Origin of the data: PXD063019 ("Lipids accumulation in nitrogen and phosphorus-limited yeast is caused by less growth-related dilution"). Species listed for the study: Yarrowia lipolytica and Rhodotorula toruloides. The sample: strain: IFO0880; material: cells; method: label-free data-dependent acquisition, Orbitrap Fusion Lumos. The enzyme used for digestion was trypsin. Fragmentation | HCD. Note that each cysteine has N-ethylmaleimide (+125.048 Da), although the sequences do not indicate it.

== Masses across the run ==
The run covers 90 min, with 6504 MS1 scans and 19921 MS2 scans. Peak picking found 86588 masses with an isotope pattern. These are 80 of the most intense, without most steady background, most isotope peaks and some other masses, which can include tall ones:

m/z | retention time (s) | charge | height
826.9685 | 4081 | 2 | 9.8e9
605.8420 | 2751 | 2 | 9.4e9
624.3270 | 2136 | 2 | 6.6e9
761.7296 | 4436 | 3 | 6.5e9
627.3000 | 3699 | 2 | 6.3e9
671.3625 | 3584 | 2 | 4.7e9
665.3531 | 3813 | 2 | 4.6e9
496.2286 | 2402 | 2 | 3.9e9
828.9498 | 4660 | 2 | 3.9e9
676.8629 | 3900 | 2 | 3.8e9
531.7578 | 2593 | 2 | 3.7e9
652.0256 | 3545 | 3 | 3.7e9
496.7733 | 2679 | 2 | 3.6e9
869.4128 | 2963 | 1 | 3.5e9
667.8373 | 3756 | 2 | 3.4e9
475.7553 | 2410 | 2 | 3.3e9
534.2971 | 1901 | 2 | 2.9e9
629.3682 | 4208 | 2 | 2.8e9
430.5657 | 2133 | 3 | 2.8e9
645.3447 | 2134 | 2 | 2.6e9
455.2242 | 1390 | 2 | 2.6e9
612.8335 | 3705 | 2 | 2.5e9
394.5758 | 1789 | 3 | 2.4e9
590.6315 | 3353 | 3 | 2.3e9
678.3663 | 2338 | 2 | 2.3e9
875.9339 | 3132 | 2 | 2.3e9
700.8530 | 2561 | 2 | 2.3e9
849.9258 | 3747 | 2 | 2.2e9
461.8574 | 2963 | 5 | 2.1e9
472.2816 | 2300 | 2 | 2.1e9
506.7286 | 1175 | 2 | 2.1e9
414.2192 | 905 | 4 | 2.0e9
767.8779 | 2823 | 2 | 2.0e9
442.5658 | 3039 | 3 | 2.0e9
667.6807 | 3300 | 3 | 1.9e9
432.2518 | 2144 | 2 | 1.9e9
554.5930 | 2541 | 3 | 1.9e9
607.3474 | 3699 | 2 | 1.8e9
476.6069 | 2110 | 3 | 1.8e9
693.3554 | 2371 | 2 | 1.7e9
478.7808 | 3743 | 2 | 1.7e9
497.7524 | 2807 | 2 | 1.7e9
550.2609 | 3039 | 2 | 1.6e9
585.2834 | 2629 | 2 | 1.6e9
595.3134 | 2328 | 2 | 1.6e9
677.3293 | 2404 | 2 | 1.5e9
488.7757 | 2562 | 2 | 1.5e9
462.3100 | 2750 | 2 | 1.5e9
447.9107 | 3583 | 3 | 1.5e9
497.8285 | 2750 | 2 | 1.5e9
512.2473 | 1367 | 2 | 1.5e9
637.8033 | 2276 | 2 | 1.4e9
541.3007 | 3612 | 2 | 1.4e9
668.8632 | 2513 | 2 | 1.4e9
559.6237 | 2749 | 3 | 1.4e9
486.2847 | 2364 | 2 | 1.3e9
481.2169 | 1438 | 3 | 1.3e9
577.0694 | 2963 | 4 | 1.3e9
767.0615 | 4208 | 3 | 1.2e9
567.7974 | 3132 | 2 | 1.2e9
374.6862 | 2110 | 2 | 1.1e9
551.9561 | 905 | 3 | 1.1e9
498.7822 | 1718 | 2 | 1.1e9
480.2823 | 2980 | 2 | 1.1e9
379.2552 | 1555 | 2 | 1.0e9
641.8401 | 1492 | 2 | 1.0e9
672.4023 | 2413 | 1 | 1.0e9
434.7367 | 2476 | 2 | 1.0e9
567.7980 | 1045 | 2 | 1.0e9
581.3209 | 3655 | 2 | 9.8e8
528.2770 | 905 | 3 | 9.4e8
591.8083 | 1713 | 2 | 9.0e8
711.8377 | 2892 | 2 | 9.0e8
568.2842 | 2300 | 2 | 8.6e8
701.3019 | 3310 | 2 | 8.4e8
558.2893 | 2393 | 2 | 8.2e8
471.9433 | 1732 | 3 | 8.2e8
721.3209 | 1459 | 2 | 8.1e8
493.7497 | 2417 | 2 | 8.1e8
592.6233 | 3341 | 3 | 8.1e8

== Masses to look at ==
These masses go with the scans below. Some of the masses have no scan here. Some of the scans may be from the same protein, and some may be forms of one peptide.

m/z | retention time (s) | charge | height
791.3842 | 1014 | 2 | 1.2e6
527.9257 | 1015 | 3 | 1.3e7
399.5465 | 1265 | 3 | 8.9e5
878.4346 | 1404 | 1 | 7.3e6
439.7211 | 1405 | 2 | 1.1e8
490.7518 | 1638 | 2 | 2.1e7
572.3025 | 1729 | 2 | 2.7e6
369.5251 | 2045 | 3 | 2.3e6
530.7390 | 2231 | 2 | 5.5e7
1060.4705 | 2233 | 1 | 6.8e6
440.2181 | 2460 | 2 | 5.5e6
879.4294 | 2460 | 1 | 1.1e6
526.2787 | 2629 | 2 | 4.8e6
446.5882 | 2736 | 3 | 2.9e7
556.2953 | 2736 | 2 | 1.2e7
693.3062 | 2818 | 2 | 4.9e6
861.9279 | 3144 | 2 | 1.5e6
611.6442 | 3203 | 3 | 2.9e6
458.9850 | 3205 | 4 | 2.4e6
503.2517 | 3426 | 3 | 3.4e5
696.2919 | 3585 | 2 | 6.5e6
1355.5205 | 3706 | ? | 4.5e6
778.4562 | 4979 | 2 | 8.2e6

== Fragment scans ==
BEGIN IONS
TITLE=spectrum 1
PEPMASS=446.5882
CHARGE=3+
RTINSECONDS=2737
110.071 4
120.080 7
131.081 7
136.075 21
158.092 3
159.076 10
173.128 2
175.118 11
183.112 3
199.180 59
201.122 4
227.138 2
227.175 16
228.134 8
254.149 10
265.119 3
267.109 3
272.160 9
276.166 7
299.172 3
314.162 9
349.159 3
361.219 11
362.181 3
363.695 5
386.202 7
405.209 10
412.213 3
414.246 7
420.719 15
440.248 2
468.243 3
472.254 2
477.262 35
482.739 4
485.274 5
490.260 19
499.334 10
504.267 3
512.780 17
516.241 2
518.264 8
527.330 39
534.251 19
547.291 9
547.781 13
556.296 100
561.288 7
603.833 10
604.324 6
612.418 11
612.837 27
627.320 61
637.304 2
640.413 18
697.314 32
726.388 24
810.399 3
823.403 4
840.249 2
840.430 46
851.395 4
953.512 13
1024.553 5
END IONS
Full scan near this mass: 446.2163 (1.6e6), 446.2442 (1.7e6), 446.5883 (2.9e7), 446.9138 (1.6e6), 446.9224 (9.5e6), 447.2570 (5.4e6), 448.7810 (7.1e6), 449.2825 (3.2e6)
Peak labels: imm H at 110.071, internal SA-CO at 131.081, y1-NH3+ at 158.092, internal SA at 159.076, internal LS-CO at 173.128, y1+ at 175.118, internal LS-H2O at 183.112, a2+ at 199.180, internal LS at 201.122, b2+ at 227.175, internal LN at 228.134, internal LSA-H2O at 254.149, internal HE at 267.109, internal LSA at 272.160, internal ALN at 299.172, y5++ at 314.162, y3+ at 361.219, y6++ at 363.695, internal SALN at 386.202, y7++ at 420.719, y4-H2O+ at 472.254, y8++ at 477.262, y4+ at 490.260, y9-NH3++ at 504.267, y9++ at 512.780, y10-H2O++ at 547.291, y10-NH3++ at 547.781, y10++ at 556.296, y11-H2O++ at 603.833, y11-NH3++ at 604.324, y11++ at 612.837, y5+ at 627.320, y6+ at 726.388, y7-NH3+ at 823.403, y7+ at 840.430, y8+ at 953.512, y9+ at 1024.553
Proposed sequence: ILSALNVHESVR
Probability correct: 99%
Also possible: none found
Another precursor seems to contribute: RISGLIYEETR/3 at m/z 446.24, with y2+ at 276.166, y3+ at 405.209, b4+ at 414.246, b5+ at 527.330, y4+ at 534.251, b6+ at 640.413, y5+ at 697.314, y6+ at 810.399

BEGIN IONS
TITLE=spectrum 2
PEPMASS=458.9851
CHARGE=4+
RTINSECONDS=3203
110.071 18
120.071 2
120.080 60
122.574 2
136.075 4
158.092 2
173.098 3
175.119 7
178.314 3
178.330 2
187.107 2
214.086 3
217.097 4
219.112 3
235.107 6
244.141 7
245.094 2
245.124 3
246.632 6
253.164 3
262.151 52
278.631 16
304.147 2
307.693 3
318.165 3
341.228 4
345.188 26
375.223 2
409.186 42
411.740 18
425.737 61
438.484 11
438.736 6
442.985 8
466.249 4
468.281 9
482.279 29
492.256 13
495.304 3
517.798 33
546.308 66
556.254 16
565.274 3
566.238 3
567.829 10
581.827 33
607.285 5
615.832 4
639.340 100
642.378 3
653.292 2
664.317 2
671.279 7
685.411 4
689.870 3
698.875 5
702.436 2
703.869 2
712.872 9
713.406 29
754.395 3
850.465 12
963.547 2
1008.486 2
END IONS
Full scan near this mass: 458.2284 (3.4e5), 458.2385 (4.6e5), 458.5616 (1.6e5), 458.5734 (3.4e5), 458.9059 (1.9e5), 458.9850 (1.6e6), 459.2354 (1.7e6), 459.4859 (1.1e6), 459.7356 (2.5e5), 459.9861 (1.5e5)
Peak labels: imm H at 110.071, imm F at 120.080, y2-H2O++ at 122.574, y1-NH3+ at 158.092, y1+ at 175.119, internal FA at 219.112, y2-H2O+ at 244.141, y2-NH3+ at 245.124, y4-CH4SO++ at 246.632, b2-NH3+ at 253.164, y2+ at 262.151, y4++ at 278.631, b3+ at 341.228, y3-CH4SO+ at 345.188, y3+ at 409.186, b8++ at 425.737, parent-CH4SO++++ at 442.985, b9++ at 482.279, y4-CH4SO+ at 492.256, b5+ at 495.304, b10++ at 517.798, b11++ at 546.308, y4+ at 556.254, b12++ at 581.827, y5-CH4SO+ at 607.285, b13++ at 639.340, b6+ at 642.378, y5+ at 671.279, a7+ at 685.411, b14-H2O++ at 703.869, b14++ at 712.872, b7+ at 713.406, b8+ at 850.465, b9+ at 963.547
Proposed sequence: IRAPGFAHLAGADFM[Oxidation]SR
Probability correct: 99%
Also possible: none found

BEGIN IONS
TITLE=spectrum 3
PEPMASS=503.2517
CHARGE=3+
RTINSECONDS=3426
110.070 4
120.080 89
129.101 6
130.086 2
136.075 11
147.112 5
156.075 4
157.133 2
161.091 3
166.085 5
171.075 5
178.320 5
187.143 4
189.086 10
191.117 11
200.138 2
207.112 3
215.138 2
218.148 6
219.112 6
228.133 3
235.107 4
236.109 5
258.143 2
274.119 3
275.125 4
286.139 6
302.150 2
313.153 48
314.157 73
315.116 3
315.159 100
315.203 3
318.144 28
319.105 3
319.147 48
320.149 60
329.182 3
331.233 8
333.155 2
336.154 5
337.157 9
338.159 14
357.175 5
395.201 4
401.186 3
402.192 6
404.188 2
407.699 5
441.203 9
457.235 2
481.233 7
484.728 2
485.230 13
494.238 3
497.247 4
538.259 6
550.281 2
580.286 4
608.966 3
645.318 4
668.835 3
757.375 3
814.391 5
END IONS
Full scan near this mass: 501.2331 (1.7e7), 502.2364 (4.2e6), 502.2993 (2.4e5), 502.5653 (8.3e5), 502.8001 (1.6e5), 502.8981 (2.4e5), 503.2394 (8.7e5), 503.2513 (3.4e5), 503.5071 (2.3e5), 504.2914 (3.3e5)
Peak labels: imm H at 110.070, imm F at 120.080, y1+ at 156.075, a2+ at 191.117, b2+ at 219.112, b3-H2O+ at 302.150, internal TLN at 329.182, y4+ at 395.201, y8++ at 407.699, y9++ at 481.233, parent-H2O+++ at 497.247, y10++ at 538.259, y12++ at 645.318, y7+ at 757.375, y8+ at 814.391
Proposed sequence: AFTLNFGPQHPAAH
Probability correct: 70%
Also possible: AFTINFGPQHPAAH, probability 10%; other, probability 20%

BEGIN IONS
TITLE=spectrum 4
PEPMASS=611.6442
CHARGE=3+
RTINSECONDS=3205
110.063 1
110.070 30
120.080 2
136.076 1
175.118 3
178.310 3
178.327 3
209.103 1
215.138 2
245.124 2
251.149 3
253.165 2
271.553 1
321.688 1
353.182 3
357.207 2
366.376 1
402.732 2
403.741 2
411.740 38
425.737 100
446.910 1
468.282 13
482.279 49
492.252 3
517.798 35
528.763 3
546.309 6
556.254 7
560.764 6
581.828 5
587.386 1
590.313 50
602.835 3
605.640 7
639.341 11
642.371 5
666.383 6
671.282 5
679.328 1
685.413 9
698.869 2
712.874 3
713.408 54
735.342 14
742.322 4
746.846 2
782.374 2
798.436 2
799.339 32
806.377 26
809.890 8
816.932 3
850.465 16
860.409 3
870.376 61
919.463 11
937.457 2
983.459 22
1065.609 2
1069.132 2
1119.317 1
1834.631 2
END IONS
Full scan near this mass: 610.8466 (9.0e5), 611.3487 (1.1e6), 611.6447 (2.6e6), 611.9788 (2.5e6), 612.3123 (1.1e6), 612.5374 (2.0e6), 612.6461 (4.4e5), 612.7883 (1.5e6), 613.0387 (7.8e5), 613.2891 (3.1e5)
The same neutral mass as scan 2, in a different charge state and at about the same time. Shared peaks include scan 2's b10++, b11++, b12++, b13++, b14++, y1+, y4+ and y5+.
Peak labels: imm H at 110.070, imm F at 120.080, y1+ at 175.118, internal AH at 209.103, y2-NH3+ at 245.124, internal HL at 251.149, b2-NH3+ at 253.165, b6++ at 321.688, b7++ at 357.207, b8++ at 425.737, b9++ at 482.279, y4-CH4SO+ at 492.252, b10++ at 517.798, y10-CH4SO++ at 528.763, b11++ at 546.309, y4+ at 556.254, y10++ at 560.764, b12++ at 581.828, parent-CH4SO+++ at 590.313, parent-H2O+++ at 605.640, b13++ at 639.341, b6+ at 642.371, y5+ at 671.282, a7+ at 685.413, b14++ at 712.874, b7+ at 713.408, y7-CH4SO+ at 735.342, y6+ at 742.322, y14++ at 746.846, y15++ at 782.374, y7+ at 799.339, y8-CH4SO+ at 806.377, b8+ at 850.465, y8+ at 870.376, y9-CH4SO+ at 919.463, y9+ at 983.459
Proposed sequence: IRAPGFAHLAGADFM[Oxidation]SR
Probability correct: 99%
Also possible: none found

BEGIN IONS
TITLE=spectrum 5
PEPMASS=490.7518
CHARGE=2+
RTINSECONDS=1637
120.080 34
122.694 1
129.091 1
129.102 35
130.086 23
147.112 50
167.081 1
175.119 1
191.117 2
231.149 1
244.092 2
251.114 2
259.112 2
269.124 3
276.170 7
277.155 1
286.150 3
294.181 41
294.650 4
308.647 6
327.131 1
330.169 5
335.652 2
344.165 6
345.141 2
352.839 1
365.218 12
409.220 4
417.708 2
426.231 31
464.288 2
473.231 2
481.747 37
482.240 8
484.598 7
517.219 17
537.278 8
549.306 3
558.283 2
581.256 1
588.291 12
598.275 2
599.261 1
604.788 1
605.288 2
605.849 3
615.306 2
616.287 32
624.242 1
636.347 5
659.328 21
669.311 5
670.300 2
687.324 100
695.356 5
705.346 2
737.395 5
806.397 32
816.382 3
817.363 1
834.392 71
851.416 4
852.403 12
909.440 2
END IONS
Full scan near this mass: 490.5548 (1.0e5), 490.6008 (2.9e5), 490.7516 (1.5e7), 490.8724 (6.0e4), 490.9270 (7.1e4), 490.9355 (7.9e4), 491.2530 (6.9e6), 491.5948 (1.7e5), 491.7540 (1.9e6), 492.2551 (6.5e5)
Peak labels: nothing assigned
Proposed sequence: unidentified
A peptide near this m/z would explain some peaks: AGDTVQSFR/2 at m/z 490.74, with y1+ at 175.119, b3+ at 244.092, b4+ at 345.141, y3+ at 409.220, y4+ at 537.278, y5+ at 636.347, y6+ at 737.395, y8+ at 909.440

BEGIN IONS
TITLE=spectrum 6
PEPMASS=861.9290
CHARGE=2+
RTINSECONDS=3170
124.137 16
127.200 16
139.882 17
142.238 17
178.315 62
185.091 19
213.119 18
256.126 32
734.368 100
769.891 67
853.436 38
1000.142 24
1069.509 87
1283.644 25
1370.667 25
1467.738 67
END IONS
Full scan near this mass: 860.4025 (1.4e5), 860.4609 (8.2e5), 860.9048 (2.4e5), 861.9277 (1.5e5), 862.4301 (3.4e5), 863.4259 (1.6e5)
Peak labels: b2+ at 185.091, b3+ at 256.126, y15++ at 734.368, y16++ at 769.891, y9+ at 853.436, y11+ at 1069.509, y13+ at 1283.644, y14+ at 1370.667, y15+ at 1467.738
Proposed sequence: SPAPSTISESSAASFGVK
Probability correct: 90%
Also possible: none found

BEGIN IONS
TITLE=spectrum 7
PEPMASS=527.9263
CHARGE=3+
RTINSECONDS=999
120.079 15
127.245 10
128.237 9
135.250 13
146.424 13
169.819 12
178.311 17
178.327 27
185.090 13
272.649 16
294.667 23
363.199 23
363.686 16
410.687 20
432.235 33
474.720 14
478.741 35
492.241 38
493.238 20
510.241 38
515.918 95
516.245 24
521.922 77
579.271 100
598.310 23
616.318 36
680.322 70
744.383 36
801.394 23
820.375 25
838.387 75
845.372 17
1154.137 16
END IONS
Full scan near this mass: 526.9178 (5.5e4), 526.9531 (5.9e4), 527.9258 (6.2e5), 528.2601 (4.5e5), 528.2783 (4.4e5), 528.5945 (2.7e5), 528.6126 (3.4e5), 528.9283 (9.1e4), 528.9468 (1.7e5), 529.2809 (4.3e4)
Peak labels: imm F at 120.079, internal PS at 185.090, y3+ at 363.199, b6-H2O++ at 363.686, y8-H2O++ at 410.687, b3+ at 432.235, y9-H2O++ at 474.720, y4+ at 492.241, b9-H2O++ at 493.238, parent-H2O+++ at 521.922, y5+ at 579.271, b5-H2O+ at 598.310, b5+ at 616.318, y6+ at 680.322, b6+ at 744.383, b7+ at 801.394, y8-H2O+ at 820.375, y8+ at 838.387
Proposed sequence: FRQPSQGTTSETSR
Probability correct: 95%
Also possible: none found

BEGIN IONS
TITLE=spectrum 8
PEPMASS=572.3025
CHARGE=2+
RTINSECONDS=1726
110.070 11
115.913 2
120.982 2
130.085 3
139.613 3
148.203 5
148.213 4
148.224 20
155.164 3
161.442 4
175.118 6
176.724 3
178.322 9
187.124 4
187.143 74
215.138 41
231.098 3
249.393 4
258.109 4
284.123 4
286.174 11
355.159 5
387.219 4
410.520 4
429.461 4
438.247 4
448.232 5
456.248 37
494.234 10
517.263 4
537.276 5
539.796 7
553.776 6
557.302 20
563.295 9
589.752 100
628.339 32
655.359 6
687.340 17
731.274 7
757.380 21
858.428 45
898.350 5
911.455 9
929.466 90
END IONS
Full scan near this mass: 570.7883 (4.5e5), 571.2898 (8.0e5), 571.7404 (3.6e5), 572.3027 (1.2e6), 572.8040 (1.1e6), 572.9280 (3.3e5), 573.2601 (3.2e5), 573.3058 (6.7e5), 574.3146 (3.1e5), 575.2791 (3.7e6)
Peak labels: y1+ at 175.118, a2+ at 187.143, b2+ at 215.138, internal TE at 231.098, b3+ at 286.174, b4+ at 387.219, y4-H2O+ at 438.247, y5+ at 557.302, parent-H2O++ at 563.295, y6+ at 628.339, y7+ at 757.380, y8+ at 858.428, y9-H2O+ at 911.455, y9+ at 929.466
Proposed sequence: TLATEATPSPR
Probability correct: 99%
Also possible: none found

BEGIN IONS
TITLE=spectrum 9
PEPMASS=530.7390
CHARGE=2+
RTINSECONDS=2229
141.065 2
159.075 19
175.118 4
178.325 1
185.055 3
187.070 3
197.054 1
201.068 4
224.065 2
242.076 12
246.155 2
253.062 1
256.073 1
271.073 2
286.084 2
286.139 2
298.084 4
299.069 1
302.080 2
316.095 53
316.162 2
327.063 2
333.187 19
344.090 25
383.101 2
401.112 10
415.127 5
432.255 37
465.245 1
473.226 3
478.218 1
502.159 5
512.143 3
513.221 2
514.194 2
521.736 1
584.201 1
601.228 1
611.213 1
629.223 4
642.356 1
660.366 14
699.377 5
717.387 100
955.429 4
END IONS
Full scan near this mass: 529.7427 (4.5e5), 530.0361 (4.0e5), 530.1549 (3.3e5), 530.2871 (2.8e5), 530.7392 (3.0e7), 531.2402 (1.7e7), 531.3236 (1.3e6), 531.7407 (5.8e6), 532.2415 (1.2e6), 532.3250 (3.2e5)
Peak labels: internal SA-H2O at 141.065, internal SA at 159.075, y1+ at 175.118, internal GE at 187.070, y2+ at 246.155, internal CG at 286.084, internal GEV at 286.139, a2+ at 316.095, y3-NH3+ at 316.162, y3+ at 333.187, b2+ at 344.090, b3-H2O+ at 383.101, b3+ at 401.112, internal CGE at 415.127, y4+ at 432.255, y8++ at 473.226, b4-H2O+ at 512.143, internal CGEV at 514.194, parent-H2O++ at 521.736, a5+ at 601.228, b5-H2O+ at 611.213, b5+ at 629.223, y6-H2O+ at 642.356, y6+ at 660.366, y7-H2O+ at 699.377, y7+ at 717.387
Proposed sequence: DCGEVVSAR
Probability correct: 99%
Also possible: none found

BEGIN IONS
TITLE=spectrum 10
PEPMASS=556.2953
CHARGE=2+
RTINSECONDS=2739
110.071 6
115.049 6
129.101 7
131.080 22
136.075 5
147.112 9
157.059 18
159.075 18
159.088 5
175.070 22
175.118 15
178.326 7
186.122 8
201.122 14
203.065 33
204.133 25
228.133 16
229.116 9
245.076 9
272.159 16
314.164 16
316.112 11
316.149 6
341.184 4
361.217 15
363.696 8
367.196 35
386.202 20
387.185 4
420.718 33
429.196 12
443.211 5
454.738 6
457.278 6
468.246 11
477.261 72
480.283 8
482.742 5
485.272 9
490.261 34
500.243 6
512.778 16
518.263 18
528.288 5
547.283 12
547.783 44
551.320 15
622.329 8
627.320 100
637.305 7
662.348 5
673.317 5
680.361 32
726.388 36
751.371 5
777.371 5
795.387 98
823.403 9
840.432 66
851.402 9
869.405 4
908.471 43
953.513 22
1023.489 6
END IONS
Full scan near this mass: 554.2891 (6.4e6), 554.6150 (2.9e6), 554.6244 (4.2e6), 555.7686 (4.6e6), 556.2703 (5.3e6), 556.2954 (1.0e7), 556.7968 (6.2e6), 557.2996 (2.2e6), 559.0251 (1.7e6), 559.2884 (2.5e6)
Compared with scan 1, this peptide measures about 226.17 Da lighter. The two peak together, so the shorter may have broken off the longer in the ion source. Shared peaks include scan 1's y5++, y6+, y6++, y7+, y7++, y8+, y8++ and y9++.
Peak labels: imm H at 110.071, a2+ at 131.080, b2+ at 159.075, y1+ at 175.118, internal LN at 228.133, b3+ at 272.159, y5++ at 314.164, internal ESV at 316.149, y3+ at 361.217, y6++ at 363.696, b4+ at 386.202, y7++ at 420.718, a5+ at 457.278, b5-NH3+ at 468.246, y8++ at 477.261, b5+ at 485.272, y4+ at 490.261, y9++ at 512.778, parent-NH3++ at 547.783, b6+ at 622.329, y5+ at 627.320, y6+ at 726.388, b7+ at 751.371, y7-NH3+ at 823.403, y7+ at 840.432, y8+ at 953.513
Proposed sequence: SALNVHESVR
Probability correct: 99%
Also possible: none found

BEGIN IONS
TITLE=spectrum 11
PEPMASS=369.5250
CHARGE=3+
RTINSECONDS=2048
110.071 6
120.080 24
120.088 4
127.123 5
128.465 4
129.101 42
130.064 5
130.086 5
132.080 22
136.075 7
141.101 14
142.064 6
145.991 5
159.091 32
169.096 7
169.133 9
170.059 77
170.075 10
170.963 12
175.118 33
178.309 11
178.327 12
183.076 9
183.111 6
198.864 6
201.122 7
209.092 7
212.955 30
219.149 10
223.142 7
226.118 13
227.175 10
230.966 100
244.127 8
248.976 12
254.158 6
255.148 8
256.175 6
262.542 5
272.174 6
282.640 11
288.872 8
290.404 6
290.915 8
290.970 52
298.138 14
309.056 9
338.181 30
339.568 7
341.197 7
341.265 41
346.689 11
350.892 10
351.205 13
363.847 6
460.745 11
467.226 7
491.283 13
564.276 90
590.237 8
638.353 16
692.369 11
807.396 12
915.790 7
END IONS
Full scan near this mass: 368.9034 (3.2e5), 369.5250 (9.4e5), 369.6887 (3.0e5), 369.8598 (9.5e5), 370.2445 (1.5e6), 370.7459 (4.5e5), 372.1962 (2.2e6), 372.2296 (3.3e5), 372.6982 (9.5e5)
Peak labels: imm Y at 136.075, imm W at 159.091, y1+ at 175.118, a2+ at 272.174, y4++ at 282.640, y2+ at 338.181, y5++ at 346.689, parent-NH3+++ at 363.847, y7++ at 460.745, y3+ at 467.226, y4+ at 564.276, y5+ at 692.369, y6+ at 807.396
Proposed sequence: WLDKPEYR
Probability correct: 99%
Also possible: none found

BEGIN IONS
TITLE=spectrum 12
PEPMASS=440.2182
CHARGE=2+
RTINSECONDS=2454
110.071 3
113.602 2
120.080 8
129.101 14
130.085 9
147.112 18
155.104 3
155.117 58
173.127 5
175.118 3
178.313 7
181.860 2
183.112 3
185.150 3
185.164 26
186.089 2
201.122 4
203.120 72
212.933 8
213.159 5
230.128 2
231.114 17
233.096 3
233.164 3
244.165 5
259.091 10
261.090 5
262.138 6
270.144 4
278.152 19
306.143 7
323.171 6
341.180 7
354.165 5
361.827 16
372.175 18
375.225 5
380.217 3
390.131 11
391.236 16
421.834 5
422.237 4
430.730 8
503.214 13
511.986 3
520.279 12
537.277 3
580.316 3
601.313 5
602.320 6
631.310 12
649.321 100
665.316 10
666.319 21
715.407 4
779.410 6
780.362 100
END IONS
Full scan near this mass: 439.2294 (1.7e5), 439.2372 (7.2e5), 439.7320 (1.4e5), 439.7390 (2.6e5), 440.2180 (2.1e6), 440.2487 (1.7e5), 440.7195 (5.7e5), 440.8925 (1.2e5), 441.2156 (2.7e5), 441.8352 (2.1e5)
Peak labels: y1-H2O+ at 129.101, y1-NH3+ at 130.085, y1+ at 147.112, a2+ at 203.120, b2+ at 231.114, internal ME-CO at 233.096, internal EE at 259.091, internal ME at 261.090, y2+ at 278.152, internal EEL-H2O at 354.165, internal EEL at 372.175, internal MEE at 390.131, y3+ at 391.236, internal MEEL at 503.214, y4+ at 520.279, y5-H2O+ at 631.310, y5+ at 649.321, y6+ at 780.362
Proposed sequence: VMEELMK
Probability correct: 99%
Also possible: none found

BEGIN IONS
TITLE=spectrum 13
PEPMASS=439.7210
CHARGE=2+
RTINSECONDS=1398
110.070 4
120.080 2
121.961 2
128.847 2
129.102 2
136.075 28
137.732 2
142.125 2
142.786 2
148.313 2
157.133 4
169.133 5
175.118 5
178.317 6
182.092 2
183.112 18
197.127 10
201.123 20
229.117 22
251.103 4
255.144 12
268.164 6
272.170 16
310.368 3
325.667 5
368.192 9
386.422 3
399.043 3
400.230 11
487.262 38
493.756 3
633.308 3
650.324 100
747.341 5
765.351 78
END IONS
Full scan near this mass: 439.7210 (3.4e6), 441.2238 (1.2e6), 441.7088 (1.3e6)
Peak labels: imm Y at 136.075, y1+ at 175.118, a2+ at 201.123, b2+ at 229.117, internal YS at 251.103, y2-NH3+ at 255.144, y2+ at 272.170, y5++ at 325.667, y3+ at 400.230, y4+ at 487.262, y5-NH3+ at 633.308, y5+ at 650.324, y6-H2O+ at 747.341, y6+ at 765.351
Proposed sequence: LDYSQPR
Probability correct: 99%
Also possible: none found

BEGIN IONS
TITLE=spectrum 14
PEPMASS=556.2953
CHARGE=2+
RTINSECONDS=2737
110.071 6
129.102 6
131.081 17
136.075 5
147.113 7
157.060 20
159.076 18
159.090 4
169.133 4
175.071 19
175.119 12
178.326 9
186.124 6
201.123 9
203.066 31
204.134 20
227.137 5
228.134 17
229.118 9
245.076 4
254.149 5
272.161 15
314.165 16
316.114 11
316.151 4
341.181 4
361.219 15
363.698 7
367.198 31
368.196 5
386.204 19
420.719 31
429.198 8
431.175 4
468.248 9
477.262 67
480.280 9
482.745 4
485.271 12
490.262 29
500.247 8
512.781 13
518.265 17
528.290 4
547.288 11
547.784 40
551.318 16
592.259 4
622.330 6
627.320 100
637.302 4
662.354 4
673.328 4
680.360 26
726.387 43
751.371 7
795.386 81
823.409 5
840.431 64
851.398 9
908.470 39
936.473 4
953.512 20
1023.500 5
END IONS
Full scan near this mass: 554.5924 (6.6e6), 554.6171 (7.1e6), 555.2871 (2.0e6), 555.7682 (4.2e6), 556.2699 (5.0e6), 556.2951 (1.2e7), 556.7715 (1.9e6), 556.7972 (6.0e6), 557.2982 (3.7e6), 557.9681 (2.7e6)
The same precursor as scan 10 and at about the same time. Shared peaks include that scan's y5++, y6+, y6++, y7+, y7++, y8+, y8++ and y9++.
Peak labels: imm H at 110.071, a2+ at 131.081, b2+ at 159.076, y1+ at 175.119, internal LN at 228.134, b3-H2O+ at 254.149, b3+ at 272.161, y5++ at 314.165, internal ESV at 316.151, y3+ at 361.219, y6++ at 363.698, b4-H2O+ at 368.196, b4+ at 386.204, y7++ at 420.719, b5-NH3+ at 468.248, y8++ at 477.262, b5+ at 485.271, y4+ at 490.262, y9++ at 512.781, parent-H2O++ at 547.288, parent-NH3++ at 547.784, b6+ at 622.330, y5+ at 627.320, y6+ at 726.387, b7+ at 751.371, y7-NH3+ at 823.409, y7+ at 840.431, y8+ at 953.512
Proposed sequence: SALNVHESVR
Probability correct: 99%
Also possible: none found

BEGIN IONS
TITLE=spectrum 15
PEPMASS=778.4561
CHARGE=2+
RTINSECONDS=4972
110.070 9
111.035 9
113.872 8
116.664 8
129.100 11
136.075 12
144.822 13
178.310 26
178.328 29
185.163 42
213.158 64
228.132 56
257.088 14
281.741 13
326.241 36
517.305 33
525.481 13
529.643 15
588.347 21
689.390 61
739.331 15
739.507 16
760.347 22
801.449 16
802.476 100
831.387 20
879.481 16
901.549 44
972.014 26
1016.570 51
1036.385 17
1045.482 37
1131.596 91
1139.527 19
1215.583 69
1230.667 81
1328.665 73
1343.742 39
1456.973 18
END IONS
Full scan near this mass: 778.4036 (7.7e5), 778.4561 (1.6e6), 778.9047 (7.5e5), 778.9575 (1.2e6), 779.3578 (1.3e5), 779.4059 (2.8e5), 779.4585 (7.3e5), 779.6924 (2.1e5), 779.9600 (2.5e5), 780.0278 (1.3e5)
Peak labels: a2+ at 185.163, b2+ at 213.158, b3+ at 326.241, y5+ at 517.305, y6+ at 588.347, y7+ at 689.390, y8+ at 802.476, y9+ at 901.549, y10+ at 1016.570, y11+ at 1131.596, y12+ at 1230.667, y13+ at 1343.742
Proposed sequence: VLIVDDVITAGTAIR
Probability correct: 99%
Also possible: none found

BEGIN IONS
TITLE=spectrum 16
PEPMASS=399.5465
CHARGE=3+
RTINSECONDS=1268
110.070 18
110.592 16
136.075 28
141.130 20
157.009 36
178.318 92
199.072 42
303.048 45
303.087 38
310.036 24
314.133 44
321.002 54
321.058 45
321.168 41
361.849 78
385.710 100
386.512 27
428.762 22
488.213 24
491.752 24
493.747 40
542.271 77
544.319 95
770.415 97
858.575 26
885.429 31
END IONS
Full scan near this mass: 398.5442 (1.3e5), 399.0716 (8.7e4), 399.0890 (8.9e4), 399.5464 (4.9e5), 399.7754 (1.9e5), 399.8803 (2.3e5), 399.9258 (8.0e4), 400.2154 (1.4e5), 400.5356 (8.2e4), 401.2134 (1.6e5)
Peak labels: internal PTD at 314.133, y10+++ at 361.849, y7++ at 385.710, y9++ at 493.747, y10++ at 542.271, y5+ at 544.319, y7+ at 770.415
Proposed sequence: LPTDPESGRPK
Probability correct: 99%
Also possible: none found

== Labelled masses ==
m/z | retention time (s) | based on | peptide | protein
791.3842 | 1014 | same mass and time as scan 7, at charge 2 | FRQPSQGTTSETSR | BY PROTMAP: gi|472587117|gb|EMS24616.1| protein CWC15 [Rhodosporidium toruloides NP11] gi|647394697|emb|CDR35930.1| RHTO0S01e10396g1_1 [Rhodosporidium toruloides] (A0A0K3C9S2)
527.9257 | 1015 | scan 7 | FRQPSQGTTSETSR | BY PROTMAP: gi|472587117|gb|EMS24616.1| protein CWC15 [Rhodosporidium toruloides NP11] gi|647394697|emb|CDR35930.1| RHTO0S01e10396g1_1 [Rhodosporidium toruloides] (A0A0K3C9S2)
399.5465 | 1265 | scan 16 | LPTDPESGRPK | BY PROTMAP: gi|472580369|gb|EMS18176.1| single-stranded DNA binding protein [Rhodosporidium toruloides NP11] gi|647402897|emb|CDR49083.1| RHTO0S23e00276g1_1 [Rhodosporidium toruloides] (A0A0K3CD13)
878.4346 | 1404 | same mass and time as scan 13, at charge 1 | LDYSQPR | BY PROTMAP: gi|472580369|gb|EMS18176.1| single-stranded DNA binding protein [Rhodosporidium toruloides NP11] gi|647402897|emb|CDR49083.1| RHTO0S23e00276g1_1 [Rhodosporidium toruloides] (A0A0K3CD13)
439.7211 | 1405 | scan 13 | LDYSQPR | BY PROTMAP: gi|472580369|gb|EMS18176.1| single-stranded DNA binding protein [Rhodosporidium toruloides NP11] gi|647402897|emb|CDR49083.1| RHTO0S23e00276g1_1 [Rhodosporidium toruloides] (A0A0K3CD13)
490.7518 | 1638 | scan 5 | unlabelled | -
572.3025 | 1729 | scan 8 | TLATEATPSPR | RHTO0S03e03004g1_1 (A0A061ARV0)
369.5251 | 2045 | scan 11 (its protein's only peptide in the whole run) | WLDKPEYR | BY PROTMAP: gi|647402938|emb|CDR49126.1| RHTO0S23e01178g1_1 [Rhodosporidium toruloides] (A0A0K3C6B6) (rests on one peptide)
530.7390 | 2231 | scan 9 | DCGEVVSAR | BY PROTMAP: gi|472580369|gb|EMS18176.1| single-stranded DNA binding protein [Rhodosporidium toruloides NP11] gi|647402897|emb|CDR49083.1| RHTO0S23e00276g1_1 [Rhodosporidium toruloides] (A0A0K3CD13)
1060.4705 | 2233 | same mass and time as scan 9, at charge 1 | DCGEVVSAR | BY PROTMAP: gi|472580369|gb|EMS18176.1| single-stranded DNA binding protein [Rhodosporidium toruloides NP11] gi|647402897|emb|CDR49083.1| RHTO0S23e00276g1_1 [Rhodosporidium toruloides] (A0A0K3CD13)
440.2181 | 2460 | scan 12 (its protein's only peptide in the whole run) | VMEELMK | Peroxisomal biogenesis factor 19 (A0A511K9C4) (rests on one peptide)
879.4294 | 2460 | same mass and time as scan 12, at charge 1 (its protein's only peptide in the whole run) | VMEELMK | Peroxisomal biogenesis factor 19 (A0A511K9C4) (rests on one peptide)
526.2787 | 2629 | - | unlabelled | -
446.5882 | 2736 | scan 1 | ILSALNVHESVR | ATP-dependent RNA helicase (A0A0K3CPZ5)
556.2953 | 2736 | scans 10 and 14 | SALNVHESVR | ATP-dependent RNA helicase (A0A0K3CPZ5)
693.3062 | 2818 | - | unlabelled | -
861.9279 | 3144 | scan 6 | SPAPSTISESSAASFGVK | BY PROTMAP: gi|472587117|gb|EMS24616.1| protein CWC15 [Rhodosporidium toruloides NP11] gi|647394697|emb|CDR35930.1| RHTO0S01e10396g1_1 [Rhodosporidium toruloides] (A0A0K3C9S2)
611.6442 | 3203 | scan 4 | IRAPGFAHLAGADFM[Oxidation]SR | RHTO0S03e03004g1_1 (A0A061ARV0)
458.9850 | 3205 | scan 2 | IRAPGFAHLAGADFM[Oxidation]SR | RHTO0S03e03004g1_1 (A0A061ARV0)
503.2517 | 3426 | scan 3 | AFTLNFGPQHPAAH (uncertain) | RHTO0S03e03004g1_1 (A0A061ARV0), if the peptide is right
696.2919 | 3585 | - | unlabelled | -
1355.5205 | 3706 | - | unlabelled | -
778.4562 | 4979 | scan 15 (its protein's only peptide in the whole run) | VLIVDDVITAGTAIR | orotate phosphoribosyltransferase (A0A0K3CPC3) (rests on one peptide)

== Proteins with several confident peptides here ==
- Scans 1, 10 and 14: 2 peptides of ATP-dependent RNA helicase (FGENESH: predicted gene_13.221, A0A0K3CPZ5). These scans cover residues 474-485 of its 1021 residues.
- Scans 2, 4 and 8: 2 peptides of RHTO0S03e03004g1_1 (RHTO0S_03e03004g, A0A061ARV0). These scans cover residues 53-63 and 438-454 of its 477 residues. Scan 3 may belong here too.
- Scans 6 and 7: 2 peptides of BY PROTMAP: gi|472587117|gb|EMS24616.1| protein CWC15 [Rhodosporidium toruloides NP11] gi|647394697|emb|CDR35930.1| RHTO0S01e10396g1_1 [Rhodosporidium toruloides] (FGENESH: predicted gene_2.427, A0A0K3C9S2). These scans cover residues 37-50 and 212-229 of its 292 residues.
- Scans 9, 13 and 16: 3 peptides of BY PROTMAP: gi|472580369|gb|EMS18176.1| single-stranded DNA binding protein [Rhodosporidium toruloides NP11] gi|647402897|emb|CDR49083.1| RHTO0S23e00276g1_1 [Rhodosporidium toruloides] (FGENESH: predicted gene_5.184, A0A0K3CD13). These scans cover residues 296-304, 406-416 and 454-460 of its 544 residues.